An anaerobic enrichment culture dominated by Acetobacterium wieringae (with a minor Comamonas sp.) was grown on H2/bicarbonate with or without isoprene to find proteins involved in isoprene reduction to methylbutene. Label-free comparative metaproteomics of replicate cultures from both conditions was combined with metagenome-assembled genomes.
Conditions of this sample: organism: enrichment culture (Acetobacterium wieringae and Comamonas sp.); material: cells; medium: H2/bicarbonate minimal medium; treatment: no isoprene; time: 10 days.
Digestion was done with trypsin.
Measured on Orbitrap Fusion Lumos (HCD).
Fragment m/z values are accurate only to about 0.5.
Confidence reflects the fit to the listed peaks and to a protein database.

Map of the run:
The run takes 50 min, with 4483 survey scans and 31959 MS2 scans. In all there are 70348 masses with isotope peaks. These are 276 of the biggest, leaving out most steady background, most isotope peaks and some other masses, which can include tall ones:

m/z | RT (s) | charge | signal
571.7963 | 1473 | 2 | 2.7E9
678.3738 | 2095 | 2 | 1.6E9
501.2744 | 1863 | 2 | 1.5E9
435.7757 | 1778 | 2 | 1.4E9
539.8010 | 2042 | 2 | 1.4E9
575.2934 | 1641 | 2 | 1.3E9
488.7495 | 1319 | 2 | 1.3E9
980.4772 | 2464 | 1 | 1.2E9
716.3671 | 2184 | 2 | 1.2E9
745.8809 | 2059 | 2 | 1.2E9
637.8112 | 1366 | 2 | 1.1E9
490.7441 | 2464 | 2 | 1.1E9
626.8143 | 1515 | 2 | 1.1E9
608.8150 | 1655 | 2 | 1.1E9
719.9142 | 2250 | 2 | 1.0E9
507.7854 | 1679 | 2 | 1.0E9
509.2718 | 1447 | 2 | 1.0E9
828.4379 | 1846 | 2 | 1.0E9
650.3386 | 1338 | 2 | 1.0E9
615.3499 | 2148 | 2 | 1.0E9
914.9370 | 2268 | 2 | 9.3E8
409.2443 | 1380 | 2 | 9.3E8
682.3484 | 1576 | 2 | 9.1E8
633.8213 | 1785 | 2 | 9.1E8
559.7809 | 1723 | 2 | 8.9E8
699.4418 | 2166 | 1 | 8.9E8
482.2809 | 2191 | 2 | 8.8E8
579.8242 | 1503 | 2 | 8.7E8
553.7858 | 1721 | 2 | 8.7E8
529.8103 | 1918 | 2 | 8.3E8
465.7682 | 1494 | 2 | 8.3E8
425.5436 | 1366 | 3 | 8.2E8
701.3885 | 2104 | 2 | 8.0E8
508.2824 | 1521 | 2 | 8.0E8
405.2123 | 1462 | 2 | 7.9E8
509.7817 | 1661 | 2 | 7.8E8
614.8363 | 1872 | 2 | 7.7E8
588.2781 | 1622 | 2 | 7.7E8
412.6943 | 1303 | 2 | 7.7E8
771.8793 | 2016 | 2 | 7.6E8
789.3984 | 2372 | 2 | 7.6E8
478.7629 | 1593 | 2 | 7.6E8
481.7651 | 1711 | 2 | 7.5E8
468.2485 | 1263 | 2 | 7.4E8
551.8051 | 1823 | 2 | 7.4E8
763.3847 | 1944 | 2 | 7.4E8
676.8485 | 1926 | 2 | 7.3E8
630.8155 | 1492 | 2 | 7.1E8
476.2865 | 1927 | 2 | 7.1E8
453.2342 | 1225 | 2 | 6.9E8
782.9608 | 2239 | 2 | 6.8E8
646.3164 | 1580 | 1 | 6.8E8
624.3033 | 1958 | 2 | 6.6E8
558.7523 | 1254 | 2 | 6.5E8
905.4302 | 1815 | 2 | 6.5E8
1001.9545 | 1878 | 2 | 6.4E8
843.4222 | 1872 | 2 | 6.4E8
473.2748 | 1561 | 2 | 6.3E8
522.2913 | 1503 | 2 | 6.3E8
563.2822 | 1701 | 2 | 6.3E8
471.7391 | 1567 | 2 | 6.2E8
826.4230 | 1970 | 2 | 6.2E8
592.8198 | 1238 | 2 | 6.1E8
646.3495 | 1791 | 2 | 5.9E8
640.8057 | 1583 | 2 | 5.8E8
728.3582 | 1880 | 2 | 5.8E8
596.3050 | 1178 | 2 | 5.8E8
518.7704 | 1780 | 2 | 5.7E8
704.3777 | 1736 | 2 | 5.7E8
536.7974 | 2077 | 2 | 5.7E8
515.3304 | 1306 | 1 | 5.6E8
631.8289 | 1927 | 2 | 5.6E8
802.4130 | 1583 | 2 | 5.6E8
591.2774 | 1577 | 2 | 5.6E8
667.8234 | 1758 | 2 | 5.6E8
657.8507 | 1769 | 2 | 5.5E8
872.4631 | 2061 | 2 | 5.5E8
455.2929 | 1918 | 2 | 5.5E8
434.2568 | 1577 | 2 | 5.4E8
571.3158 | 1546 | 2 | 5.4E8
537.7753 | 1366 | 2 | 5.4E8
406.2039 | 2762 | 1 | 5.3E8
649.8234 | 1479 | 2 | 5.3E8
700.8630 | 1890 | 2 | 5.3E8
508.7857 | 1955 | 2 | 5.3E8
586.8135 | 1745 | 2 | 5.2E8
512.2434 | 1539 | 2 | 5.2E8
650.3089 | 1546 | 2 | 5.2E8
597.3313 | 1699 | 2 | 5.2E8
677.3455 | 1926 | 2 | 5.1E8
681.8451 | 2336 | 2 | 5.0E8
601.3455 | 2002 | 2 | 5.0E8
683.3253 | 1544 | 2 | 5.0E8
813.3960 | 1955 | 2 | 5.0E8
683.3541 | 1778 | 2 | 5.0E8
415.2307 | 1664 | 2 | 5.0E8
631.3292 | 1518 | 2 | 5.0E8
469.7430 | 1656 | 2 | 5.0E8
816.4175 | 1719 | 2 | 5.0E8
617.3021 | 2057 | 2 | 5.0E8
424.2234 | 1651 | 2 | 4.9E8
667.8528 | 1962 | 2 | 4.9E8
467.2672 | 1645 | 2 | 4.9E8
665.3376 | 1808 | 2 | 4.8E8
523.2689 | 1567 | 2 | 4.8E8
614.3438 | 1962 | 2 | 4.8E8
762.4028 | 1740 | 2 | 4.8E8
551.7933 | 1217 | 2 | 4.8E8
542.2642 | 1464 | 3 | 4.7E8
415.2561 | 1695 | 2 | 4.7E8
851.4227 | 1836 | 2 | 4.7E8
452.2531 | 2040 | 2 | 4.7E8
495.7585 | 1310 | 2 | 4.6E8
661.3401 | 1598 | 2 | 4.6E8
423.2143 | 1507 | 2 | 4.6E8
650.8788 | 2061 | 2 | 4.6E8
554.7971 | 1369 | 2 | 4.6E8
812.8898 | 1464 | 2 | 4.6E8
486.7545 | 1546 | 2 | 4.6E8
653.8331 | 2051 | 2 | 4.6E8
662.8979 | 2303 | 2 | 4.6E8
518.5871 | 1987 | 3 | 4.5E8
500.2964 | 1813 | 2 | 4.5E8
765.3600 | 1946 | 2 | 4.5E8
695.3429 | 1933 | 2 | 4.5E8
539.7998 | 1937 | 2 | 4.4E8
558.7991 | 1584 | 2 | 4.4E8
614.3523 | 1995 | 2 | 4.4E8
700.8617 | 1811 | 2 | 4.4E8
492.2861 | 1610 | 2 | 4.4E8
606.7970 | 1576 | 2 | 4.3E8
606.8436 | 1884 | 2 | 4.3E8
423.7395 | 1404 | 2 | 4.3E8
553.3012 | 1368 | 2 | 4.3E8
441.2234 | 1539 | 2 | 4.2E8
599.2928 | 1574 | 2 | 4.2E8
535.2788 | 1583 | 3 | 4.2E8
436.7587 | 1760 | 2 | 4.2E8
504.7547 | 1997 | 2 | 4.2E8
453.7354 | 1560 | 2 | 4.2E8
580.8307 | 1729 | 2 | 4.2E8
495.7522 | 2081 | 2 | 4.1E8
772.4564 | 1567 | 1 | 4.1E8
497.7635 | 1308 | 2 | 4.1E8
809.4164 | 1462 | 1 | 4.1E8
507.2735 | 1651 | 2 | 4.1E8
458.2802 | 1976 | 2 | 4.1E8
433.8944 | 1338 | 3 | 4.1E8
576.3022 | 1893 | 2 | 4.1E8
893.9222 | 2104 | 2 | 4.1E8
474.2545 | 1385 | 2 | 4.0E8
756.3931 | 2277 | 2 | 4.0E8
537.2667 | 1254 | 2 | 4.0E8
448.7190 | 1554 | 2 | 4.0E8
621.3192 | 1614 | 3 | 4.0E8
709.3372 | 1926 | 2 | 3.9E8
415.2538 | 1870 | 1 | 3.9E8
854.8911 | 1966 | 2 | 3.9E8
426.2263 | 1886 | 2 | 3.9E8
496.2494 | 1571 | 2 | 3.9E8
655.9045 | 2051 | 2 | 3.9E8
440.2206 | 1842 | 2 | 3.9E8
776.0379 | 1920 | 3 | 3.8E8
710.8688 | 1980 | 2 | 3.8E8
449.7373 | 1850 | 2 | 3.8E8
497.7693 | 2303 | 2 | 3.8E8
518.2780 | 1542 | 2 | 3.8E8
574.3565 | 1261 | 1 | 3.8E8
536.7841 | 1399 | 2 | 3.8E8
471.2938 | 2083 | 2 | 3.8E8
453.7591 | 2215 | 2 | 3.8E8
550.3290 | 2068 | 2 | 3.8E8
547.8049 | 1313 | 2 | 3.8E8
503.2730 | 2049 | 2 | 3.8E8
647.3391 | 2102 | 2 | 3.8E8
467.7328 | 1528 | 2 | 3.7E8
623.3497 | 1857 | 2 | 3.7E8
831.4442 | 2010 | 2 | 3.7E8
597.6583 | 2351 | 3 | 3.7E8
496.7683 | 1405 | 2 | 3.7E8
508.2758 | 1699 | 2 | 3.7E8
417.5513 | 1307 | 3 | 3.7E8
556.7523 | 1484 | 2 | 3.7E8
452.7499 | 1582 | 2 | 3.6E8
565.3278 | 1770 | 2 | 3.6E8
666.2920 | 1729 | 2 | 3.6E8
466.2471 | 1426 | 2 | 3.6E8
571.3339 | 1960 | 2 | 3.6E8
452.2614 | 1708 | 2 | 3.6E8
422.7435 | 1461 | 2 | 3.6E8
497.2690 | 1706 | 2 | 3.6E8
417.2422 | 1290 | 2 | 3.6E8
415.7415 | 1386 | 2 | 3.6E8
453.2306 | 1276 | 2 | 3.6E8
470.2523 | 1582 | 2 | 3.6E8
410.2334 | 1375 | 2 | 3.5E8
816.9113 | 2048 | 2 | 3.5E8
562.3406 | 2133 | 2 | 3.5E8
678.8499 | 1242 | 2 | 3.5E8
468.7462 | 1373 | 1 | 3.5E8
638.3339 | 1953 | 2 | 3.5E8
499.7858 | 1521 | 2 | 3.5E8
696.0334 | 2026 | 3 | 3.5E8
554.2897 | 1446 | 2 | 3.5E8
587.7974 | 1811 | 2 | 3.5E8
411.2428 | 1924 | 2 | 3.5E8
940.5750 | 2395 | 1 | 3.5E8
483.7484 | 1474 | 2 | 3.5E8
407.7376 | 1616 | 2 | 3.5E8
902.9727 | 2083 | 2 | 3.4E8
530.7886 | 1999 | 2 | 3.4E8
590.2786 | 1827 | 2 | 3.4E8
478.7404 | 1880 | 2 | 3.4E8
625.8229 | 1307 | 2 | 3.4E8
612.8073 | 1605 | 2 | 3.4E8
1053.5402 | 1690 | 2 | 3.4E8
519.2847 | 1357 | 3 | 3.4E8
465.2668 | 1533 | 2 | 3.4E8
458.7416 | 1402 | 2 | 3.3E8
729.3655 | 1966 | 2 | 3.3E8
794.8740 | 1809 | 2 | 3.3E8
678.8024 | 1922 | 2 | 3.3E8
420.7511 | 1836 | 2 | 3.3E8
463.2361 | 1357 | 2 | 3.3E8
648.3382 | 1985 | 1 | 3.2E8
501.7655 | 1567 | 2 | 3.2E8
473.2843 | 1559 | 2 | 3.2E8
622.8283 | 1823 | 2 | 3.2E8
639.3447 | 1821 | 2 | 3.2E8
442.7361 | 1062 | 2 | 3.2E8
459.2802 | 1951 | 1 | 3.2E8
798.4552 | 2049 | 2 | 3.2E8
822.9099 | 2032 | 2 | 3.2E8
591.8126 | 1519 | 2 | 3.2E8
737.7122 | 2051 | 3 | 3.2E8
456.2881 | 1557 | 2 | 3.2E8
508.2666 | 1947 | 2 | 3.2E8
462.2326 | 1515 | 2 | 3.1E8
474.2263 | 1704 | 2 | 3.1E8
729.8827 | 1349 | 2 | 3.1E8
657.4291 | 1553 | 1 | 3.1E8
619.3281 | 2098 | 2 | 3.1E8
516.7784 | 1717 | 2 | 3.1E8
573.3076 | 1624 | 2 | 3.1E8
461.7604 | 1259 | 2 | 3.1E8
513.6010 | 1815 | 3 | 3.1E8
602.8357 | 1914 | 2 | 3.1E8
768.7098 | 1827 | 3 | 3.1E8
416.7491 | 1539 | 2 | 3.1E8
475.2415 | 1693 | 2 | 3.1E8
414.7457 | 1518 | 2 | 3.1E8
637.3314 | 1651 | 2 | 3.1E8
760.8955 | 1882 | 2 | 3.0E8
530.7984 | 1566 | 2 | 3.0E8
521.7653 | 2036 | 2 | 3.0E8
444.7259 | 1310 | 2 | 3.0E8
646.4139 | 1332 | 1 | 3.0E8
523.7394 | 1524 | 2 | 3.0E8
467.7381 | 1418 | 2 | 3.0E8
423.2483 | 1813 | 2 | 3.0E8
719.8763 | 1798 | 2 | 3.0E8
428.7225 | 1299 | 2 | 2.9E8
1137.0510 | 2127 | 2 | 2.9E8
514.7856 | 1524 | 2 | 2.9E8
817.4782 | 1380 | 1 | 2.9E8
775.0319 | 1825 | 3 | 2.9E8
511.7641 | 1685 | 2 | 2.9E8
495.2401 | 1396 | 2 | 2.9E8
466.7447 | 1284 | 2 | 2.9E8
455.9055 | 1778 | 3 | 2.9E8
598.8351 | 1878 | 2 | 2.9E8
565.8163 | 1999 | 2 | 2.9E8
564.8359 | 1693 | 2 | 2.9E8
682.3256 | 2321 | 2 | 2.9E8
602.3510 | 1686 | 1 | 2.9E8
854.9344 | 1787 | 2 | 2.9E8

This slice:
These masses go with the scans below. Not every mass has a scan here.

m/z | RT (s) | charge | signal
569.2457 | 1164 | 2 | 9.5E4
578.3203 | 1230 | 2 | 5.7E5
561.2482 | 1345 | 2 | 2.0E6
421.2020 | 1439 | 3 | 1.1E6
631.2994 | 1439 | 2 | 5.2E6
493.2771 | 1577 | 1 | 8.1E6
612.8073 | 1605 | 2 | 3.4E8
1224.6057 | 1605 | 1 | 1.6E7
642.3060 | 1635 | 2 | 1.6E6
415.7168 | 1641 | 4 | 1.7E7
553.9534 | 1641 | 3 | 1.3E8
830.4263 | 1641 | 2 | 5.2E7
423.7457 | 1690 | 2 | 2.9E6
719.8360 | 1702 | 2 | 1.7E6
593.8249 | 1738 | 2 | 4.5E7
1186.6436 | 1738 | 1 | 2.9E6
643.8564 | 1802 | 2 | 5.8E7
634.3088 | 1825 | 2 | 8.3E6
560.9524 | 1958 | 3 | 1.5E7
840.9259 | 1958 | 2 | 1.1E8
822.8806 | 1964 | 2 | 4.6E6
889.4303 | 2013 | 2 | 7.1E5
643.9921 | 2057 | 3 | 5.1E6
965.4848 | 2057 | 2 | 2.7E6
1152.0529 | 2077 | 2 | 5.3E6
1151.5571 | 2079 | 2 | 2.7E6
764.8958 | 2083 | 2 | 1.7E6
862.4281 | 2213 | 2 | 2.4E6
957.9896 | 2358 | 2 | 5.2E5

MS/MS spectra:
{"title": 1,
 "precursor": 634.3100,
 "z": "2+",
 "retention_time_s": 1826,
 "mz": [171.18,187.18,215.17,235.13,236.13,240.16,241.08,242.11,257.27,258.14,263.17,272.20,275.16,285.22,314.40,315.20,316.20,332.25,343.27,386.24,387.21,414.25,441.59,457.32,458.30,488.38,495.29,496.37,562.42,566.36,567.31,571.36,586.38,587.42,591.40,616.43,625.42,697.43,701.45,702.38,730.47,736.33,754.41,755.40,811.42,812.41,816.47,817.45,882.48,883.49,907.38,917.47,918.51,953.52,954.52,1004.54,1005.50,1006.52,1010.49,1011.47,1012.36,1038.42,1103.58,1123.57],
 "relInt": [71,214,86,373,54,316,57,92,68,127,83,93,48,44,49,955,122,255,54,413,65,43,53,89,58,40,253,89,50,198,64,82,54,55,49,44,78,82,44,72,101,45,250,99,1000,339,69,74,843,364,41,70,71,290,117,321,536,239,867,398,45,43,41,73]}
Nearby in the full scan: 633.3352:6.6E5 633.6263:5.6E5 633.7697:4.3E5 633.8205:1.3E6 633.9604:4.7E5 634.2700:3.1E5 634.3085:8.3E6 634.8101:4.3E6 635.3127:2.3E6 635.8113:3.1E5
Annotation: 240.16 is b2-H2O | 257.27 is y2-H2O | 258.14 is b2 | 275.16 is y2 | 315.20 is b3 | 332.25 is y3 | 386.24 is b4 | 387.21 is b4 isotope | 457.32 is b5 | 495.29 is y4 | 496.37 is y4 isotope | 562.42 is y12^2 | 566.36 is y5 | 567.31 is y5 isotope | 571.36 is b7 | 625.42 is precursor-H2O^2 | 697.43 is y6 | 702.38 is b8 | 754.41 is y7 | 811.42 is y8 | 812.41 is y8 isotope | 882.48 is y9 | 883.49 is y9 isotope | 918.51 is b10-H2O | 953.52 is y10 | 954.52 is y10 isotope | 1010.49 is y11 | 1011.47 is y11 isotope | 1103.58 is b12-H2O | 1123.57 is y12
Proposed peptides:
1. (carb)-TIGAAGGMAYGQK (0.85)

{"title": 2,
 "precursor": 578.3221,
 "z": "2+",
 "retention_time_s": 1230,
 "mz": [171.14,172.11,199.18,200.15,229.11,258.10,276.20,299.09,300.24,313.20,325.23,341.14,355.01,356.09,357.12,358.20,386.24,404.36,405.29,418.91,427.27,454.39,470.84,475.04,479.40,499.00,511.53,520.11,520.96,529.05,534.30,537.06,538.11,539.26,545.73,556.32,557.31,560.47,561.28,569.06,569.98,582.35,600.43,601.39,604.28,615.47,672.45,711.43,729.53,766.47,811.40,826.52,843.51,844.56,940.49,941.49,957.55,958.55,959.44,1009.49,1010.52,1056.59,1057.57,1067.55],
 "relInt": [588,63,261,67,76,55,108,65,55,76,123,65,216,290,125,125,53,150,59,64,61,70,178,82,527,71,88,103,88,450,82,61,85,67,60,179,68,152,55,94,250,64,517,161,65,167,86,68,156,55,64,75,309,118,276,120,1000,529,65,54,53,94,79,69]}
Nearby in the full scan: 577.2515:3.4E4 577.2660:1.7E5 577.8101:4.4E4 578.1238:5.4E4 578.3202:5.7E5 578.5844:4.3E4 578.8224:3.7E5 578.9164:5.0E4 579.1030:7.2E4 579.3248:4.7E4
Annotation: 171.14 is a2 | 199.18 is b2 | 258.10 is y2-H2O | 276.20 is y2 | 313.20 is b3 | 386.24 is y3-H2O | 404.36 is y3 | 427.27 is b4 | 479.40 is y8^2 | 529.05 is y9^2 | 556.32 is b5 | 557.31 is b5 isotope | 582.35 is y5-H2O | 600.43 is y5 | 601.39 is y5 isotope | 711.43 is y6-H2O | 729.53 is y6 | 826.52 is y7-NH3 | 843.51 is y7 | 844.56 is y7 isotope | 940.49 is y8-NH3 | 941.49 is y8-NH3 isotope | 957.55 is y8 | 958.55 is y8 isotope | 1009.49 is b9 | 1056.59 is y9 | 1057.57 is y9 isotope
Proposed peptides:
1. VVNNEPVKEK (0.99)

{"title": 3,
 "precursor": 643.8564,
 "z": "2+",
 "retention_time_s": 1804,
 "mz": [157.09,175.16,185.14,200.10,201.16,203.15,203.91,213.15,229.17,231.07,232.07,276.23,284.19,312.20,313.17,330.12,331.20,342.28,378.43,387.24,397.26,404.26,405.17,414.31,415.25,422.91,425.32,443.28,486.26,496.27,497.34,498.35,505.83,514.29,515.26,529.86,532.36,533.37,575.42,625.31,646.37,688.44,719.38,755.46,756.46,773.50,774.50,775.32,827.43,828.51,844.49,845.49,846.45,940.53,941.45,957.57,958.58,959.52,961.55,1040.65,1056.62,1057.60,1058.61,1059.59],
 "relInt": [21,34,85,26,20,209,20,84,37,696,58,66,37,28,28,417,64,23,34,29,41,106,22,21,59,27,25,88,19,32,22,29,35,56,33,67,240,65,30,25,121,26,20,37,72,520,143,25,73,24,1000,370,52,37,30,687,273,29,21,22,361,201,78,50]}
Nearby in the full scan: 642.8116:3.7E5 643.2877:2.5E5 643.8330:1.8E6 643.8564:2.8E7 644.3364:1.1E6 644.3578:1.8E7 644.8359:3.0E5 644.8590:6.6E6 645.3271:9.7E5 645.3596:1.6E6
Annotation: 157.09 is y1-H2O | 175.16 is y1 | 203.15 is a2 | 213.15 is b2-H2O | 231.07 is b2 | 276.23 is y2 | 312.20 is b3-H2O | 330.12 is b3 | 404.26 is y3 | 405.17 is y3 isotope | 415.25 is a4 | 422.91 is y7^2 | 425.32 is b4-H2O | 443.28 is b4 | 496.27 is b5-H2O | 532.36 is y4 | 533.37 is y4 isotope | 625.31 is b6-NH3 | 756.46 is y6-NH3 | 773.50 is y6 | 774.50 is y6 isotope | 827.43 is y7-NH3 | 828.51 is y7-NH3 isotope | 844.49 is y7 | 845.49 is y7 isotope | 940.53 is y8-NH3 | 957.57 is y8 | 958.58 is y8 isotope | 1056.62 is y9 | 1057.60 is y9 isotope
Proposed peptides:
1. TEVLAQIQQTR (0.99)

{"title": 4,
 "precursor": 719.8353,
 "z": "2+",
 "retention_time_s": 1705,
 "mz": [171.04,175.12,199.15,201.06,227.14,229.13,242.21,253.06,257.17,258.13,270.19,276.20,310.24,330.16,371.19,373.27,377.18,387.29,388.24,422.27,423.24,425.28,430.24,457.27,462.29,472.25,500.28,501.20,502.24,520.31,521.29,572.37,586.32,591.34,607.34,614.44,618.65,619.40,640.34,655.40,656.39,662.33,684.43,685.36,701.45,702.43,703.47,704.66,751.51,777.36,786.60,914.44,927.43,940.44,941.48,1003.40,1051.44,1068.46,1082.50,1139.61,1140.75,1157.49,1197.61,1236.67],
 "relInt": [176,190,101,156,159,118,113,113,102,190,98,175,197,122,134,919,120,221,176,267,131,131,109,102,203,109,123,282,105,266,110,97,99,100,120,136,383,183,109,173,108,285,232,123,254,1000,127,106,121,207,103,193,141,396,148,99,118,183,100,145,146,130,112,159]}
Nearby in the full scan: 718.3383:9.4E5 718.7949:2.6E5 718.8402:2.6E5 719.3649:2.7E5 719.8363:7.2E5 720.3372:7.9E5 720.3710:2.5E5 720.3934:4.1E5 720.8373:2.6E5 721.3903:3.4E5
Annotation: 171.04 is b2 | 175.12 is y1 | 242.21 is b3 | 257.17 is y2-NH3 | 371.19 is b4 | 387.29 is y3-H2O | 462.29 is y4 | 591.34 is y5 | 662.33 is y6 or b6 | 777.36 is y7 or b7 | 940.44 is y8 | 941.48 is y8 isotope | 1051.44 is y9-NH3 | 1068.46 is y9 | 1197.61 is y10
Proposed peptides:
1. VAAEQYDAEGMVR (0.99)

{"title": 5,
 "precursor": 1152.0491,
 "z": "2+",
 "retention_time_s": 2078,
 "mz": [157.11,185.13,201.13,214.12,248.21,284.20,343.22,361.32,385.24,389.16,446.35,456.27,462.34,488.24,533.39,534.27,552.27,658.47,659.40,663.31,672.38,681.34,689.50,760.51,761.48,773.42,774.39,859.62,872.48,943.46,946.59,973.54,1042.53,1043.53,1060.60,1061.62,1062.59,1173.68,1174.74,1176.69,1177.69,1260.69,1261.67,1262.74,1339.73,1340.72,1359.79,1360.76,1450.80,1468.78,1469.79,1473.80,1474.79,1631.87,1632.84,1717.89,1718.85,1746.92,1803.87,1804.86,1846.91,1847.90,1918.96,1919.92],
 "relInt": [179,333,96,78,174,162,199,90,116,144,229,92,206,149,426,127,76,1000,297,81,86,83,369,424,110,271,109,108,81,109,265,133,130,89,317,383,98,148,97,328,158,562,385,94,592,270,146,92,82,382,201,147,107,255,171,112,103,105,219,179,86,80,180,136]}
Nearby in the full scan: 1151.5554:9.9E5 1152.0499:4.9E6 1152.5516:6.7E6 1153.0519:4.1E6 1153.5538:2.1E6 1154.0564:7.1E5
Annotation: 157.11 is y1-H2O | 214.12 is b2 | 343.22 is b3 | 446.35 is y4 | 456.27 is b4 | 658.47 is y6 | 659.40 is y6 isotope | 672.38 is a6 | 773.42 is y7 | 774.39 is y7 isotope | 872.48 is y8 | 973.54 is y9 | 1042.53 is y10-H2O | 1043.53 is b9 | 1060.60 is y10 | 1173.68 is y11 | 1174.74 is y11 isotope | 1260.69 is y12 | 1261.67 is y12 isotope | 1359.79 is y13 | 1360.76 is y13 isotope | 1474.79 is y14 | 1718.85 is y16 | 1847.90 is y17
Proposed peptides:
1. VNELEDEN(deam)VSLSTVDPDTGLR (0.55)
2. VNELEDENVSLSTVDPDTGLR at M+1 (0.15)

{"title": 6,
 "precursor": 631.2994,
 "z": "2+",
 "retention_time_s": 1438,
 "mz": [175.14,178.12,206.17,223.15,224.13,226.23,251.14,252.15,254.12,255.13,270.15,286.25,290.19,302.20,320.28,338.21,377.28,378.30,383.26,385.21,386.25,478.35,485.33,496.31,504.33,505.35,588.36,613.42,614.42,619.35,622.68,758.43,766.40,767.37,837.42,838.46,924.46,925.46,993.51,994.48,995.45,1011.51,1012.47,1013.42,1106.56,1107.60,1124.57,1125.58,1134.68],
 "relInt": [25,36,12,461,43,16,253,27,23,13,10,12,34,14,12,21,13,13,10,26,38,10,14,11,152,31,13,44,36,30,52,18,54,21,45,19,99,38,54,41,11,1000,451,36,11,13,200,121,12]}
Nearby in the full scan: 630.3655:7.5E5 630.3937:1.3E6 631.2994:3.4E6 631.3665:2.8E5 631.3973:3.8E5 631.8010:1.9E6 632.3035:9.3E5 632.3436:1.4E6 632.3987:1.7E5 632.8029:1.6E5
Annotation: 175.14 is y1 | 223.15 is a2 | 251.14 is b2 | 338.21 is b3 | 496.31 is b5 | 504.33 is y4 | 505.35 is y4 isotope | 619.35 is y5 | 758.43 is b7 | 766.40 is y6 | 767.37 is y6 isotope | 837.42 is y7 | 838.46 is y7 isotope | 924.46 is y8 | 925.46 is y8 isotope | 993.51 is y9-H2O | 1011.51 is y9 | 1012.47 is y9 isotope | 1124.57 is y10 | 1125.58 is y10 isotope
Proposed peptides:
1. HISSAFDSNQR (0.99)

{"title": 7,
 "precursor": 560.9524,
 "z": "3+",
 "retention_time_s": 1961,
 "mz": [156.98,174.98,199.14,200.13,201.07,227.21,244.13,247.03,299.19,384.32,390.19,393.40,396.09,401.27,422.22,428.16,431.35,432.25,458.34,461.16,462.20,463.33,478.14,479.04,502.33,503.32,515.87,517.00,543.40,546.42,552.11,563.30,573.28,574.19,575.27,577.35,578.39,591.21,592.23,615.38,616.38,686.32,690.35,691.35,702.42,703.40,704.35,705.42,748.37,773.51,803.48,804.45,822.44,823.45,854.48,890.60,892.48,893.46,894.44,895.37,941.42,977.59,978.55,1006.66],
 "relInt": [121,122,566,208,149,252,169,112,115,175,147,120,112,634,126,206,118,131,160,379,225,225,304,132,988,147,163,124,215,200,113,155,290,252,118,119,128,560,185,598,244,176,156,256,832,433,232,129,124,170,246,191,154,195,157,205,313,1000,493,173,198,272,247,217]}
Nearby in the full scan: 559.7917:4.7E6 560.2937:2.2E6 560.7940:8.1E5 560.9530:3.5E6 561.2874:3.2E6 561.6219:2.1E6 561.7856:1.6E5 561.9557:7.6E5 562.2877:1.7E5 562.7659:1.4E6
Annotation: 390.19 is b3-NH3 | 401.27 is y3 | 461.16 is b4-NH3 | 478.14 is b4 | 479.04 is b4 isotope | 502.33 is y4 | 503.32 is y4 isotope | 563.30 is a5 | 573.28 is b5-H2O | 591.21 is b5 | 592.23 is b5 isotope | 615.38 is y5 | 616.38 is y5 isotope | 702.42 is y6 | 703.40 is y6 isotope | 803.48 is y7 | 890.60 is y8 | 977.59 is y9
Proposed peptides:
1. QYDAIISSTSITPER (0.99)

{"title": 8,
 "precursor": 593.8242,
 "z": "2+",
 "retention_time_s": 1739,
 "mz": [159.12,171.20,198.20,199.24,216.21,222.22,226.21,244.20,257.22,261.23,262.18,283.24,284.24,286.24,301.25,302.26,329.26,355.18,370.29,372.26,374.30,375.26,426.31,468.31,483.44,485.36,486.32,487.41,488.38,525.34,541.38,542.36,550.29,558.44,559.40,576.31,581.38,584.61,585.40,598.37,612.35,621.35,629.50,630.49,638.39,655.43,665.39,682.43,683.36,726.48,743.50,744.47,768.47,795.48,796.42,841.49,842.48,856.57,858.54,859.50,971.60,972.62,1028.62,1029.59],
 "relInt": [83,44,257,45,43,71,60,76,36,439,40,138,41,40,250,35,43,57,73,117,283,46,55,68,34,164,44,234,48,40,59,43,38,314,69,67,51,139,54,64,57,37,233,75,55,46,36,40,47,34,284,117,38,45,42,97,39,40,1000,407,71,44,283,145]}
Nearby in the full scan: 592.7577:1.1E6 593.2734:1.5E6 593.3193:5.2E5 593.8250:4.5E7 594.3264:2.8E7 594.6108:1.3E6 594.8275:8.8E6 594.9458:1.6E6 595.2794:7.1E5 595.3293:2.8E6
Annotation: 159.12 is b2 | 198.20 is b3-H2O | 216.21 is b3 | 244.20 is y2-NH3 | 261.23 is y2 | 301.25 is a4 | 329.26 is b4 | 372.26 is y7^2 | 374.30 is y3 | 375.26 is y3 isotope | 426.31 is b5-H2O | 487.41 is y4 | 488.38 is y4 isotope | 558.44 is y5 | 559.40 is y5 isotope | 629.50 is y6 | 630.49 is y6 isotope | 682.43 is b8-H2O | 683.36 is b8-NH3 | 726.48 is y7-NH3 | 743.50 is y7 | 744.47 is y7 isotope | 795.48 is b9-H2O | 841.49 is y8-NH3 | 842.48 is y8-NH3 isotope | 858.54 is y8 | 859.50 is y8 isotope | 971.60 is y9 | 972.62 is y9 isotope | 1028.62 is y10 | 1029.59 is y10 isotope
Proposed peptides:
1. GTGIDNAALINK (0.99)

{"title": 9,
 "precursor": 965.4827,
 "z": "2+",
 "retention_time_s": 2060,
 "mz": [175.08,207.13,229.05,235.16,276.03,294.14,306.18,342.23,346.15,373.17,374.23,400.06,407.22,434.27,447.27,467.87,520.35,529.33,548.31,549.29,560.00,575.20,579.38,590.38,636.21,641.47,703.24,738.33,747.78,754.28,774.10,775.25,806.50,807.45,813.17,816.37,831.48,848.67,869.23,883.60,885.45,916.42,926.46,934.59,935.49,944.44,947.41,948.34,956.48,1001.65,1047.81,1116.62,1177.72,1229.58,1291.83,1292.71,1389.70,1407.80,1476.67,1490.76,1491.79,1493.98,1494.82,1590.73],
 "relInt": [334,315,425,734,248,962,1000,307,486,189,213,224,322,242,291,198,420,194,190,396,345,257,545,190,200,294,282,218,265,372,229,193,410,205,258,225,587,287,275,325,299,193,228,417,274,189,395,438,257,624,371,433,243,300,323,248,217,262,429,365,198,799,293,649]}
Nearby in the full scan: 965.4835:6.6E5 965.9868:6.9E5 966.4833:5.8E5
Annotation: 207.13 is a2 | 235.16 is b2 | 294.14 is y2 | 306.18 is b3 | 407.22 is y3 | 467.87 is y8^2 | 520.35 is y4 | 747.78 is y13^2 | 754.28 is b7 | 806.50 is y7 | 807.45 is y7 isotope | 813.17 is y14^2 | 848.67 is y15^2 | 934.59 is y8 | 935.49 is y8 isotope | 956.48 is precursor-H2O^2 | 1047.81 is y9 | 1291.83 is y11 | 1292.71 is y11 isotope | 1389.70 is y12-NH3 | 1493.98 is y13 | 1494.82 is y13 isotope
Proposed peptides:
1. YAAMSDDELKGQTLIFK (0.99)

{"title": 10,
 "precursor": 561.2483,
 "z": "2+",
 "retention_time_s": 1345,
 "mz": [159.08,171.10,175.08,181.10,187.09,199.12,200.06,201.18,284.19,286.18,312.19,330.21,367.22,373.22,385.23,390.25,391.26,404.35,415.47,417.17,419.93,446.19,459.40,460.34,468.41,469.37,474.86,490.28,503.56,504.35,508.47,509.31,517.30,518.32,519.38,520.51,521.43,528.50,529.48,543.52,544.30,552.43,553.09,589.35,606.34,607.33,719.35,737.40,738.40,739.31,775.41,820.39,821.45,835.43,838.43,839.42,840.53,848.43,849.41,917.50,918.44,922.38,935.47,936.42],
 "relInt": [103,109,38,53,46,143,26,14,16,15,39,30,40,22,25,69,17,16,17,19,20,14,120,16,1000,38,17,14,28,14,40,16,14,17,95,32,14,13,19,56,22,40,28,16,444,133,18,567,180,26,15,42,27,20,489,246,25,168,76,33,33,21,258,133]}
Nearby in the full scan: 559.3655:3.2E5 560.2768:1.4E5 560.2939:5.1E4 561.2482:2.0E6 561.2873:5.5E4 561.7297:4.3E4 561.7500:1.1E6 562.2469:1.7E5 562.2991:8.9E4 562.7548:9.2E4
Annotation: 159.08 is a2 | 175.08 is y1 | 187.09 is b2 | 367.22 is b4-H2O | 373.22 is y3-NH3 | 385.23 is b4 | 390.25 is y3 | 391.26 is y3 isotope | 459.40 is y8-H2O^2 | 468.41 is y8^2 | 519.38 is y4 | 520.51 is y4 isotope | 552.43 is precursor-H2O^2 | 606.34 is y5 | 607.33 is y5 isotope | 737.40 is y6 | 738.40 is y6 isotope | 820.39 is y7-H2O | 838.43 is y7 | 839.42 is y7 isotope | 917.50 is y8-H2O | 918.44 is y8-NH3 | 935.47 is y8 | 936.42 is y8 isotope
Proposed peptides:
1. DAPTMSESQR (0.99)

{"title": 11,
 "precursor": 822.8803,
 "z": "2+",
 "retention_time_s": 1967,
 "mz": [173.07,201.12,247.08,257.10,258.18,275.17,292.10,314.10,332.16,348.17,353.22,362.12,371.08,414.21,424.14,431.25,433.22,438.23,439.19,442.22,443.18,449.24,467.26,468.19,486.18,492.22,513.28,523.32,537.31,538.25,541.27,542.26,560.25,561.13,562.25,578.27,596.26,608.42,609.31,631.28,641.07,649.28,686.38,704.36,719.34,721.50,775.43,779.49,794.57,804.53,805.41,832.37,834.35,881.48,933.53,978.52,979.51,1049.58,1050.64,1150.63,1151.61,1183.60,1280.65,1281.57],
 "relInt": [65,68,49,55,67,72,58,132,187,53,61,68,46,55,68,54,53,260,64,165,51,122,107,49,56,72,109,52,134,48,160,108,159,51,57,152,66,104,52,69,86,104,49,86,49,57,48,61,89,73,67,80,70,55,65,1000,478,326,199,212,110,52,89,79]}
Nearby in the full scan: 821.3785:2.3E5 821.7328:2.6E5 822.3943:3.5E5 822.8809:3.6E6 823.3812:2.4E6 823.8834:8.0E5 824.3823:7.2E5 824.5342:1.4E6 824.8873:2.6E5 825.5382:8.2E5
Annotation: 257.10 is y2-H2O | 258.18 is y2-NH3 | 275.17 is y2 | 314.10 is b3-H2O | 332.16 is b3 | 438.23 is y3 | 439.19 is y3 isotope | 467.26 is a4 | 537.31 is y4 | 538.25 is y4 isotope | 578.27 is b5-H2O | 596.26 is b5 | 608.42 is y5 | 609.31 is y5 isotope | 649.28 is b6-H2O | 794.57 is y6 | 881.48 is y7 | 978.52 is y8 | 979.51 is y8 isotope | 1049.58 is y9 | 1050.64 is y9 isotope | 1150.63 is y10 | 1151.61 is y10 isotope
Proposed peptides:
1. ESDYTAPSWAVYQK (0.99)

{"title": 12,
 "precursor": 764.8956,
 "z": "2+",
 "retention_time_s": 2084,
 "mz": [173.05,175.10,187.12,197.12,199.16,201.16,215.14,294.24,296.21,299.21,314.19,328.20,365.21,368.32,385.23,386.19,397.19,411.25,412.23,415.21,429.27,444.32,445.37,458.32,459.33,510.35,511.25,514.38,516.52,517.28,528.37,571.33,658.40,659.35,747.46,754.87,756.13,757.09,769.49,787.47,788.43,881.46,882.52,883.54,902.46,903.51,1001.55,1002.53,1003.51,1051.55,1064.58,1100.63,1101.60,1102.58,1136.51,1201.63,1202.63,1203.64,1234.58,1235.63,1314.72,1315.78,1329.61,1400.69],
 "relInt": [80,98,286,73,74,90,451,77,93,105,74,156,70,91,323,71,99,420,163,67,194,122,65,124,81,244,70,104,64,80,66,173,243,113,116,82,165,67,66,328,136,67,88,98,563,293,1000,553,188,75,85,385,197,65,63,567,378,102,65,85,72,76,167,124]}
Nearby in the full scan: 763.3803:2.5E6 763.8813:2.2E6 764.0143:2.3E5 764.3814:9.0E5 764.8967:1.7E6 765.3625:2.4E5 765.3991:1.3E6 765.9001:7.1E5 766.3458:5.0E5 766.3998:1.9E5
Annotation: 175.10 is y1 | 187.12 is a2 | 197.12 is b2-H2O | 215.14 is b2 | 328.20 is b3 | 368.32 is y3-NH3 | 385.23 is y3 | 386.19 is y3 isotope | 411.25 is b4-H2O | 412.23 is b4-H2O isotope | 429.27 is b4 | 510.35 is b5-H2O | 511.25 is b5-H2O isotope | 514.38 is y4 | 528.37 is b5 | 571.33 is y5 | 658.40 is y6 | 659.35 is y6 isotope | 756.13 is precursor-H2O^2 | 769.49 is y7-H2O | 787.47 is y7 | 788.43 is y7 isotope | 902.46 is y8 | 903.51 is y8 isotope | 1001.55 is y9 | 1002.53 is y9 isotope | 1100.63 is y10 | 1101.60 is y10 isotope | 1201.63 is y11 | 1202.63 is y11 isotope | 1314.72 is y12
Proposed peptides:
1. DVITVVDESGEPLR (0.99)

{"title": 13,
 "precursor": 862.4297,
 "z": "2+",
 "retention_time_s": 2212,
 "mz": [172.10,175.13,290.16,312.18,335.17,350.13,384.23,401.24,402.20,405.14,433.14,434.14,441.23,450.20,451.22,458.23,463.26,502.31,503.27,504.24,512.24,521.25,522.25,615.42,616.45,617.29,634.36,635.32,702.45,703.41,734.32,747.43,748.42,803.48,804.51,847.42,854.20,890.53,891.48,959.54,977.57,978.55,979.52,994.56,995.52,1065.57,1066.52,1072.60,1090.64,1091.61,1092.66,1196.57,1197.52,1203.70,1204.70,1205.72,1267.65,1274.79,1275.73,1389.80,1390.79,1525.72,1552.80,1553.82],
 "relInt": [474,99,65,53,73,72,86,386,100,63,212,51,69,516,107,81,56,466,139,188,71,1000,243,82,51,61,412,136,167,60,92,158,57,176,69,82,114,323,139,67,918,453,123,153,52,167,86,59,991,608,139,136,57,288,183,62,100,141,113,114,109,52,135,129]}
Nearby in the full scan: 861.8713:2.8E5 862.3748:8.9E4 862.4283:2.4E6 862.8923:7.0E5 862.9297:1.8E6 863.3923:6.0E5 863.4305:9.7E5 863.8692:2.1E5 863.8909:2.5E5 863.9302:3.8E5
Against scan 7, this peptide measures about 43.01 Da heavier. Recurring here: scan 7's y3, y4, y5, y6, y7, y8 and y9. Shifted by that mass: scan 7's b4 to 521.25, b5 to 634.36.
Annotation: 172.10 is b1 | 175.13 is y1 | 335.17 is b2 | 384.23 is y3-NH3 | 401.24 is y3 | 402.20 is y3 isotope | 433.14 is b3-NH3 | 434.14 is b3-NH3 isotope | 450.20 is b3 | 451.22 is b3 isotope | 502.31 is y4 | 504.24 is b4-NH3 | 521.25 is b4 | 522.25 is b4 isotope | 615.42 is y5 | 617.29 is b5-NH3 | 634.36 is b5 | 635.32 is b5 isotope | 702.45 is y6 | 703.41 is y6 isotope | 747.43 is b6 | 748.42 is b6 isotope | 803.48 is y7 | 804.51 is y7 isotope | 890.53 is y8 | 891.48 is y8 isotope | 959.54 is y9-H2O | 977.57 is y9 | 978.55 is y9 isotope | 994.56 is a9 | 1072.60 is y10-H2O | 1090.64 is y10 | 1091.61 is y10 isotope | 1203.70 is y11 | 1204.70 is y11 isotope | 1274.79 is y12 | 1275.73 is y12 isotope | 1389.80 is y13 | 1390.79 is y13 isotope | 1552.80 is y14 | 1553.82 is y14 isotope
Proposed peptides:
1. (carb)-QYDAIISSTSITPER (0.90)

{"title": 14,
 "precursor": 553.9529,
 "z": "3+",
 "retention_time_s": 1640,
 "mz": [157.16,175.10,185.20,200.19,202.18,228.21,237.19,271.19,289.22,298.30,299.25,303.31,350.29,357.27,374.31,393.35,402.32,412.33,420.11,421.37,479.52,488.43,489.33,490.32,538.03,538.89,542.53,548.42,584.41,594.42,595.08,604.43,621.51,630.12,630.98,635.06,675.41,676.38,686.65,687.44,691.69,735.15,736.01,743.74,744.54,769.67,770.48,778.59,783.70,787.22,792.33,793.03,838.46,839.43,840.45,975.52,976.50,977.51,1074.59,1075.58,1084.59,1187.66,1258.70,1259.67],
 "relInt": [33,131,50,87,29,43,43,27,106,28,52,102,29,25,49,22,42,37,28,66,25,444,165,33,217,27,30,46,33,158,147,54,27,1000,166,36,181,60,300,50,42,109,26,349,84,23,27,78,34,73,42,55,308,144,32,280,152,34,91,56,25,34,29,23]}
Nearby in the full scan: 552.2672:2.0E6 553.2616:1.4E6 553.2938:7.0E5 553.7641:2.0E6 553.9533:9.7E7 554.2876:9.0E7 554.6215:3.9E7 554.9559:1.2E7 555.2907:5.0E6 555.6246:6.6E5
Annotation: 175.10 is b2 or y1 | 271.19 is b3-H2O | 289.22 is b3 | 303.31 is y2 | 402.32 is b4 | 488.43 is y8^2 | 489.33 is y4 | 490.32 is y4 isotope | 538.03 is y9^2 | 594.42 is y10^2 | 604.43 is y5 | 630.12 is y11^2 | 675.41 is y6 | 676.38 is y6 isotope | 686.65 is y12^2 | 743.74 is y13^2 or b14^2 | 838.46 is y7 | 839.43 is y7 isotope | 975.52 is y8 | 976.50 is y8 isotope | 1074.59 is y9 | 1075.58 is y9 isotope | 1187.66 is y10 | 1258.70 is y11 | 1259.67 is y11 isotope
Proposed peptides:
1. SSNIALVHYADGEKR (0.99)

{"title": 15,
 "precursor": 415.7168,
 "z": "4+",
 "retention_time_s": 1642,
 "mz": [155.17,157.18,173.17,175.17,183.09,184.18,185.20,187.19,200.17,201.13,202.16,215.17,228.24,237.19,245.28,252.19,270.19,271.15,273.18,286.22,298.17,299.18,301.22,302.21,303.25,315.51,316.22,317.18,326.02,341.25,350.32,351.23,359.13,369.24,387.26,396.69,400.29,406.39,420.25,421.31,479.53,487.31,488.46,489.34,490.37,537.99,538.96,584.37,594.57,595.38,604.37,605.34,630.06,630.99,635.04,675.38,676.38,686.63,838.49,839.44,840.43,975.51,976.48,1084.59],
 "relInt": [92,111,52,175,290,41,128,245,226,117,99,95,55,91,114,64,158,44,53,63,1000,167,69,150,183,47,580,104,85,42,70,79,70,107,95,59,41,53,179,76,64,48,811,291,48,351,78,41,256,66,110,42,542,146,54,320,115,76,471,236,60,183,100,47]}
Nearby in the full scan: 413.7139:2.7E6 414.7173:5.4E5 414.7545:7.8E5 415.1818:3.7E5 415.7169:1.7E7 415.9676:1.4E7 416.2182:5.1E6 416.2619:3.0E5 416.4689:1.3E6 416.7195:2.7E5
Same neutral mass as scan 14, in a different charge state and at about the same time. The peaks in common include that scan's y6, y7, y8, y8^2, y9^2, y10^2, y11^2 and y12^2.
Annotation: 157.18 is y1-H2O or b2-H2O | 175.17 is y1 | 237.19 is b5^2 | 245.28 is y4^2 | 286.22 is y2-NH3 | 303.25 is y2 | 326.02 is y8^3 | 488.46 is y8^2 | 489.34 is y4 | 490.37 is y4 isotope | 537.99 is y9^2 | 594.57 is y10^2 | 604.37 is y5 | 605.34 is y5 isotope | 630.06 is y11^2 | 675.38 is y6 | 676.38 is y6 isotope | 686.63 is y12^2 | 838.49 is y7 | 839.44 is y7 isotope | 975.51 is y8 | 976.48 is y8 isotope
Proposed peptides:
1. SSNIALVHYADGEKR (0.99)

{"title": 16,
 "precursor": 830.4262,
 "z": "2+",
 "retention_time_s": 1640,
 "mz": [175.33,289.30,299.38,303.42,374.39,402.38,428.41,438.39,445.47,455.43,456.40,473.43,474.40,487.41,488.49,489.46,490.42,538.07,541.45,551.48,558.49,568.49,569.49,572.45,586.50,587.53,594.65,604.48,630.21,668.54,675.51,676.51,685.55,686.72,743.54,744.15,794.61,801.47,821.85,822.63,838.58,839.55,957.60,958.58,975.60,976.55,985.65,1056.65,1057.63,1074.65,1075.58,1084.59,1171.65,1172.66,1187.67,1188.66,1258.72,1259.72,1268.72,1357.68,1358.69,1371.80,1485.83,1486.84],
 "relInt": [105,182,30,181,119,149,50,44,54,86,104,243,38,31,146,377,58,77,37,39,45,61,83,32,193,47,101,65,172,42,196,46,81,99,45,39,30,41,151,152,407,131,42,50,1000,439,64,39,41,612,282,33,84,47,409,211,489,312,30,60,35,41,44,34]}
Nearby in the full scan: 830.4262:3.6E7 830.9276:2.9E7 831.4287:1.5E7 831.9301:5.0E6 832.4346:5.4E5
The same neutral mass as scan 15, at another charge and at about the same time. The peaks in common include scan 15's y6, y7, y8, y8^2, y9^2, y10^2, y11^2 and y12^2.
Annotation: 175.33 is y1 or b2 | 289.30 is b3 | 303.42 is y2 | 374.39 is a4 | 402.38 is b4 | 445.47 is a5 | 455.43 is b5-H2O | 456.40 is b5-NH3 | 473.43 is b5 | 474.40 is b5 isotope | 488.49 is y8^2 | 489.46 is y4 | 490.42 is y4 isotope | 538.07 is y9^2 | 558.49 is a6 | 568.49 is b6-H2O | 569.49 is b6-NH3 | 586.50 is b6 | 594.65 is y10^2 | 604.48 is y5 | 630.21 is y11^2 | 668.54 is b7-NH3 | 675.51 is y6 | 676.51 is y6 isotope | 685.55 is b7 | 686.72 is y12^2 | 794.61 is a8 | 821.85 is precursor-H2O^2 | 822.63 is b8 | 838.58 is y7 | 839.55 is y7 isotope | 957.60 is y8-H2O | 958.58 is y8-NH3 | 975.60 is y8 | 976.55 is y8 isotope | 985.65 is b9 | 1057.63 is y9-NH3 | 1074.65 is y9 | 1075.58 is y9 isotope | 1171.65 is b11 | 1172.66 is b11 isotope | 1187.67 is y10 | 1188.66 is y10 isotope | 1258.72 is y11 | 1259.72 is y11 isotope | 1357.68 is b13 | 1358.69 is b13 isotope | 1371.80 is y12
Proposed peptides:
1. SSNIALVHYADGEKR (0.99)

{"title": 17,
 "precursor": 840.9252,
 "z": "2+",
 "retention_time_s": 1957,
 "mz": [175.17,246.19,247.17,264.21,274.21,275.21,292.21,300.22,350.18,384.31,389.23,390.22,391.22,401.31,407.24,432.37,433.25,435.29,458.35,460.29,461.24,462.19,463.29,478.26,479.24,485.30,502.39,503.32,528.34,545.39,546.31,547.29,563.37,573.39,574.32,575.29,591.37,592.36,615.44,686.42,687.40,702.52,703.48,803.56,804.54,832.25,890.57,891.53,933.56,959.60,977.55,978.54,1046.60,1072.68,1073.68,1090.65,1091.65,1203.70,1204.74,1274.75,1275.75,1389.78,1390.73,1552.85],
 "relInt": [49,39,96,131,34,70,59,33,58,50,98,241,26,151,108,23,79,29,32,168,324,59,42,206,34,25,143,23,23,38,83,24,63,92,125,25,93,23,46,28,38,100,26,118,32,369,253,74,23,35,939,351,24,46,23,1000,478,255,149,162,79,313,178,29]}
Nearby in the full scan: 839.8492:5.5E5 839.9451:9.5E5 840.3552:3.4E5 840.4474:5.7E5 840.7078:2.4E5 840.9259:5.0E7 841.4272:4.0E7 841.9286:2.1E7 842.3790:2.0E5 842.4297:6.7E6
Same neutral mass as scan 7, in a different charge state and at about the same time. Recurring here: that scan's b5, y3, y4, y5, y6, y7, y8 and y9.
Annotation: 175.17 is y1 | 264.21 is a2 | 274.21 is b2-H2O | 275.21 is b2-NH3 | 292.21 is b2 | 384.31 is y3-NH3 | 389.23 is b3-H2O | 390.22 is b3-NH3 | 391.22 is b3-NH3 isotope | 401.31 is y3 | 407.24 is b3 | 460.29 is b4-H2O | 461.24 is b4-NH3 | 462.19 is b4-NH3 isotope | 478.26 is b4 | 479.24 is b4 isotope | 485.30 is y4-NH3 | 502.39 is y4 | 503.32 is y4 isotope | 563.37 is a5 | 573.39 is b5-H2O | 574.32 is b5-NH3 | 575.29 is b5-NH3 isotope | 591.37 is b5 | 592.36 is b5 isotope | 615.44 is y5 | 686.42 is b6-H2O | 687.40 is b6-NH3 | 702.52 is y6 | 703.48 is y6 isotope | 803.56 is y7 | 804.54 is y7 isotope | 832.25 is precursor-H2O^2 | 890.57 is y8 | 891.53 is y8 isotope | 959.60 is y9-H2O | 977.55 is y9 | 978.54 is y9 isotope | 1072.68 is y10-H2O | 1090.65 is y10 | 1091.65 is y10 isotope | 1203.70 is y11 | 1204.74 is y11 isotope | 1274.75 is y12 | 1275.75 is y12 isotope | 1389.78 is y13 | 1390.73 is y13 isotope | 1552.85 is y14
Proposed peptides:
1. QYDAIISSTSITPER (0.99)

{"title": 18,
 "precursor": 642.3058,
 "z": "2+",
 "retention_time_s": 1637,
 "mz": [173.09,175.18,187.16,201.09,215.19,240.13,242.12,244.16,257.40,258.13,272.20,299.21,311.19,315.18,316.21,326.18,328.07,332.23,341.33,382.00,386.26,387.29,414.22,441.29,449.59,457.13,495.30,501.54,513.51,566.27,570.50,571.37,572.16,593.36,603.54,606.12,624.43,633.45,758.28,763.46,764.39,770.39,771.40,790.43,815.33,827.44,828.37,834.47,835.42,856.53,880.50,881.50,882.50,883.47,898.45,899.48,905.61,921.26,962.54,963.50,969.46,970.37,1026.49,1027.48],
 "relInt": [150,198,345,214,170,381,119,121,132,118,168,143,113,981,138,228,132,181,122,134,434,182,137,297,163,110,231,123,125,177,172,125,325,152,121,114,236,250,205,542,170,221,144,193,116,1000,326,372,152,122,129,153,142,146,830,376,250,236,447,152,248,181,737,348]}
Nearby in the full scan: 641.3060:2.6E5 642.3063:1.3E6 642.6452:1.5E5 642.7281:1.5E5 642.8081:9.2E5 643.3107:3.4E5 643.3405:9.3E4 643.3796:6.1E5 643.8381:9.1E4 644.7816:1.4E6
Relative to scan 1, the neutral mass is about 15.99 Da heavier. The peaks in common include scan 1's b2, b3, b4, b5, y3, y4 and y5. Moved by the same mass: scan 1's y7 to 770.39, y8 to 827.44, y9 to 898.45, y10 to 969.46, y11 to 1026.49.
Annotation: 240.13 is b2-H2O | 258.13 is b2 | 315.18 is b3 | 332.23 is y3 | 386.26 is b4 | 414.22 is y8^2 | 457.13 is b5 | 495.30 is y4 | 566.27 is y5 | 570.50 is y12^2 | 633.45 is precursor-H2O^2 | 770.39 is y7 | 827.44 is y8 | 828.37 is y8 isotope | 898.45 is y9 | 899.48 is y9 isotope | 969.46 is y10 | 970.37 is y10 isotope | 1026.49 is y11 | 1027.48 is y11 isotope
Proposed peptides:
1. (carb)-TIGAAGGM(ox)AYGQK (0.90)

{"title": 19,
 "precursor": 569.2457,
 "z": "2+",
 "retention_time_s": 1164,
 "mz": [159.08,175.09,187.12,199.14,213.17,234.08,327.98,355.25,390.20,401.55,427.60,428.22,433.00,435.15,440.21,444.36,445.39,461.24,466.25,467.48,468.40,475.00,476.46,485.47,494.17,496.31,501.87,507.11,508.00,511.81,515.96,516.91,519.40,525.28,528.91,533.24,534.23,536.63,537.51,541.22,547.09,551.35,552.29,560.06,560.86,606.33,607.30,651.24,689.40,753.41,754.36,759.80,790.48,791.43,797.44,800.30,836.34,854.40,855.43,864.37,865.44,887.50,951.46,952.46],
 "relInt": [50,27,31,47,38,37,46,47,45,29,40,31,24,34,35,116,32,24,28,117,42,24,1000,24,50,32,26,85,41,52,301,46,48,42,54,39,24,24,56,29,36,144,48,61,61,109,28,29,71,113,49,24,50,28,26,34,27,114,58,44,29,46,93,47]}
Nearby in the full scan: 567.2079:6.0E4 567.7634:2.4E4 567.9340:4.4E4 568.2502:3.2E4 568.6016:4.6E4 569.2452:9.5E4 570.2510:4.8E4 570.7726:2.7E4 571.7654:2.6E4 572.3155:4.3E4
Compared with scan 10, this peptide measures about 15.99 Da heavier. Recurring here: that scan's b2, y1, y3, y4 and y5. Moved by the same mass, divided by the ion's charge: scan 10's y6 to 753.41, y7 to 854.40, y8 to 951.46, y8^2 to 476.46.
Annotation: 159.08 is a2 | 175.09 is y1 | 187.12 is b2 | 390.20 is y3 | 467.48 is y8-H2O^2 | 476.46 is y8^2 | 519.40 is y4 | 606.33 is y5 | 607.30 is y5 isotope | 753.41 is y6 | 754.36 is y6 isotope | 836.34 is y7-H2O | 854.40 is y7 | 855.43 is y7 isotope | 951.46 is y8 | 952.46 is y8 isotope
Proposed peptides:
1. DAPTM(ox)SESQR (0.99)

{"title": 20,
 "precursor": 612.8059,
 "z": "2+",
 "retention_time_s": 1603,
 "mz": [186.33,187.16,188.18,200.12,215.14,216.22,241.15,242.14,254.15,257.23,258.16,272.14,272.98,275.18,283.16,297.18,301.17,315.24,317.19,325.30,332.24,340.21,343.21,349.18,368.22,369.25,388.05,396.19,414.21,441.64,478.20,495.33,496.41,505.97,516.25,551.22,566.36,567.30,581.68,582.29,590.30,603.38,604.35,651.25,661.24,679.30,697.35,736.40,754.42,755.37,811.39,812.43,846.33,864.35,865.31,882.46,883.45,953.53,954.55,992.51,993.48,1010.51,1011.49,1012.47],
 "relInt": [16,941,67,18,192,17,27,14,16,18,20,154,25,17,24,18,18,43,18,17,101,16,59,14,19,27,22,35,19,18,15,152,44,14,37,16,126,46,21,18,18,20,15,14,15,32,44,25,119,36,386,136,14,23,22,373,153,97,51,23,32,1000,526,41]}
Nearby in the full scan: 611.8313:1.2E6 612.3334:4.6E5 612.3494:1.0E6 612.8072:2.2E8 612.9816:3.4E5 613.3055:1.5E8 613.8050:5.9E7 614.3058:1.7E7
Against scan 1, this peptide measures about 43.01 Da lighter. The peaks in common include that scan's y4, y5, y6, y7, y8, y9, y10 and y11. Moved by the same mass: scan 1's b2 to 215.14, b3 to 272.14, b4 to 343.21.
Annotation: 187.16 is a2 | 215.14 is b2 | 258.16 is y2-NH3 | 272.14 is b3 | 332.24 is y3 | 343.21 is b4 | 396.19 is b5-H2O | 495.33 is y4 | 496.41 is y4 isotope | 566.36 is y5 | 567.30 is y5 isotope | 697.35 is y6 | 736.40 is y7-H2O | 754.42 is y7 | 755.37 is y7 isotope | 811.39 is y8 | 812.43 is y8 isotope | 882.46 is y9 | 883.45 is y9 isotope | 953.53 is y10 | 954.55 is y10 isotope | 992.51 is y11-H2O | 993.48 is y11-NH3 | 1010.51 is y11 | 1011.49 is y11 isotope
Proposed peptides:
1. TIGAAGGMAYGQK (0.99)

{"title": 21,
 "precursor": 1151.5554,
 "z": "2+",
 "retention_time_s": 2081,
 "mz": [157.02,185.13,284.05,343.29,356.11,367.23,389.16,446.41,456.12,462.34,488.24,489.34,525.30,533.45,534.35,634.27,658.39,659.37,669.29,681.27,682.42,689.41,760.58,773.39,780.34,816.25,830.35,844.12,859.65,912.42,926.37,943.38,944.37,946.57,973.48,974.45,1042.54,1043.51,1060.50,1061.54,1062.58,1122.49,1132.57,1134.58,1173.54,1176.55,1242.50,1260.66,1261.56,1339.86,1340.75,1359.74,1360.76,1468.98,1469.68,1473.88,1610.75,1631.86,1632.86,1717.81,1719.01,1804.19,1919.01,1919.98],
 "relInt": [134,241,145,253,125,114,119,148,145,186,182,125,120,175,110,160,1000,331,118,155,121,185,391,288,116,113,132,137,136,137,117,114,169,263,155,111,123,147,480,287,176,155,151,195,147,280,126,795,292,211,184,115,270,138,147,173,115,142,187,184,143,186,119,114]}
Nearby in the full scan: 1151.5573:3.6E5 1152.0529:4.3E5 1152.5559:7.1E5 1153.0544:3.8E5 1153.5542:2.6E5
Annotation: 343.29 is b3 | 446.41 is y4 | 456.12 is b4 | 658.39 is y6 | 659.37 is y6 isotope | 773.39 is y7 | 859.65 is y16^2 | 926.37 is b8-NH3 | 943.38 is b8 | 973.48 is y9 | 974.45 is y9 isotope | 1042.54 is b9 or y10-H2O | 1043.51 is y10-NH3 | 1060.50 is y10 | 1061.54 is y10 isotope | 1173.54 is y11 | 1242.50 is b11 | 1260.66 is y12 | 1261.56 is y12 isotope | 1359.74 is y13 | 1473.88 is y14 | 1717.81 is y16
Proposed peptides:
1. VNELEDENVSLSTVDPDTGLR (0.99)

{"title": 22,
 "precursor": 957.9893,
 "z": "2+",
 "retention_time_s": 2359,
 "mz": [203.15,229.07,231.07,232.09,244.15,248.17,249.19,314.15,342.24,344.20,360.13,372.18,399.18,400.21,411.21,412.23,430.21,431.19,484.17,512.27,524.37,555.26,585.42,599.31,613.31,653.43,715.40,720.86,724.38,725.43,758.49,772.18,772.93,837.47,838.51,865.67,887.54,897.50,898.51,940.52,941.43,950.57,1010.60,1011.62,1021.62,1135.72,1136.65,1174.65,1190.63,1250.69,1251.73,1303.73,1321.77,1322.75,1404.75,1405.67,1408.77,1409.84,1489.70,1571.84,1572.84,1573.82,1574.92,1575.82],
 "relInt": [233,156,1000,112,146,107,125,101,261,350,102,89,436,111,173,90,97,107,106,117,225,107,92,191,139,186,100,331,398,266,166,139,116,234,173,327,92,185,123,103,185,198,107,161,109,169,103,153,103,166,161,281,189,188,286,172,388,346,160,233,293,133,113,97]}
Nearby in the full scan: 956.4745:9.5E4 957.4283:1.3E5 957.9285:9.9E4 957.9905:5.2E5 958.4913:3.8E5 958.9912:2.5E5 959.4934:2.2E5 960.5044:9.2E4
Annotation: 203.15 is a2 | 231.07 is b2 | 248.17 is y2 | 344.20 is b3 | 411.21 is y3 | 524.37 is y4 | 653.43 is y5 | 724.38 is y6 | 837.47 is y7 | 950.57 is y8 | 1021.62 is y9 | 1135.72 is y10 | 1136.65 is y10 isotope | 1174.65 is b11-NH3 | 1250.69 is y11 | 1251.73 is y11 isotope | 1303.73 is y12-H2O | 1321.77 is y12 | 1322.75 is y12 isotope | 1408.77 is y13 | 1409.84 is y13 isotope | 1571.84 is y14
Proposed peptides:
1. TEIYSADNALIAELYTK (0.99)

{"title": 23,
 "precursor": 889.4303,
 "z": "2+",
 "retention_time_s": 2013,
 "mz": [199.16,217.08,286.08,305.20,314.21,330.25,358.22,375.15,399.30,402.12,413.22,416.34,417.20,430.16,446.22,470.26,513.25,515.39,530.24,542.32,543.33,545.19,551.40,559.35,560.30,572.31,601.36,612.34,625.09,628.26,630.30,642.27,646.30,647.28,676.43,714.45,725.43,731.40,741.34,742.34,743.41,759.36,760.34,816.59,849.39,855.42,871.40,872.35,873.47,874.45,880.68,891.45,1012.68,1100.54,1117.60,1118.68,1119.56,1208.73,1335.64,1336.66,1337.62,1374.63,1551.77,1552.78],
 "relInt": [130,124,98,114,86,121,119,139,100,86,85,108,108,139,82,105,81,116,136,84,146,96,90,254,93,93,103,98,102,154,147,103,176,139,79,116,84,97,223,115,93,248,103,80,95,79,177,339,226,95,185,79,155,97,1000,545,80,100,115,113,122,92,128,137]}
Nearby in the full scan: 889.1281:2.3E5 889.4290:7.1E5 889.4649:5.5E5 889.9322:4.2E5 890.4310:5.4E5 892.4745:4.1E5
Annotation: 199.16 is a2 | 314.21 is b3 | 399.30 is y3-NH3 | 416.34 is y3 | 513.25 is y4-H2O or b5-NH3 | 530.24 is b5 | 559.35 is y10^2 | 625.09 is y11^2 | 741.34 is y6-H2O or b7-NH3 | 759.36 is y6 | 760.34 is y6 isotope | 816.59 is y7 | 855.42 is y8-H2O | 873.47 is y8 | 874.45 is y8 isotope | 880.68 is precursor-H2O^2 | 1100.54 is y10-NH3 | 1117.60 is y10 | 1118.68 is y10 isotope | 1335.64 is y12 | 1336.66 is y12 isotope | 1551.77 is y14 | 1552.78 is y14 isotope
Proposed peptides:
1. IISESMPFGGNNDLQR (0.99)

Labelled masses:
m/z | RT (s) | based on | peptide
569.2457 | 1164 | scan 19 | DAPTM(ox)SESQR
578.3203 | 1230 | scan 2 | VVNNEPVKEK
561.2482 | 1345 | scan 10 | DAPTMSESQR
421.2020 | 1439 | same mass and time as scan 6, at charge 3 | HISSAFDSNQR
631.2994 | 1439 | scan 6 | HISSAFDSNQR
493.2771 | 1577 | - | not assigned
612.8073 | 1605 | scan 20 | TIGAAGGMAYGQK
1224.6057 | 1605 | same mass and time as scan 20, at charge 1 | TIGAAGGMAYGQK
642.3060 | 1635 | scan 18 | (carb)-TIGAAGGM(ox)AYGQK
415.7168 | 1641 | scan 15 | SSNIALVHYADGEKR
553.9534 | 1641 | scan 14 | SSNIALVHYADGEKR
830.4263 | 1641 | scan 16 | SSNIALVHYADGEKR
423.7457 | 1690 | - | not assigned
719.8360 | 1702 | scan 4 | VAAEQYDAEGMVR
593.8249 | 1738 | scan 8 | GTGIDNAALINK
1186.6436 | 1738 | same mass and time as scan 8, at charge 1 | GTGIDNAALINK
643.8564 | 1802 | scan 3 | TEVLAQIQQTR
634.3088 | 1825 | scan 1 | (carb)-TIGAAGGMAYGQK
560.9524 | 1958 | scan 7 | QYDAIISSTSITPER
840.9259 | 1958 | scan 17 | QYDAIISSTSITPER
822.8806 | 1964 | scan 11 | ESDYTAPSWAVYQK
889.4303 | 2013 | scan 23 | IISESMPFGGNNDLQR
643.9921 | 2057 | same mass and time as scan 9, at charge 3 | YAAMSDDELKGQTLIFK
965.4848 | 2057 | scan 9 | YAAMSDDELKGQTLIFK
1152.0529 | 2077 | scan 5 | VNELEDEN(deam)VSLSTVDPDTGLR (uncertain)
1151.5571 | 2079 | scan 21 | VNELEDENVSLSTVDPDTGLR
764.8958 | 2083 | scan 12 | DVITVVDESGEPLR
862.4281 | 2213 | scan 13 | (carb)-QYDAIISSTSITPER
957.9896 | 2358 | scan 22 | TEIYSADNALIAELYTK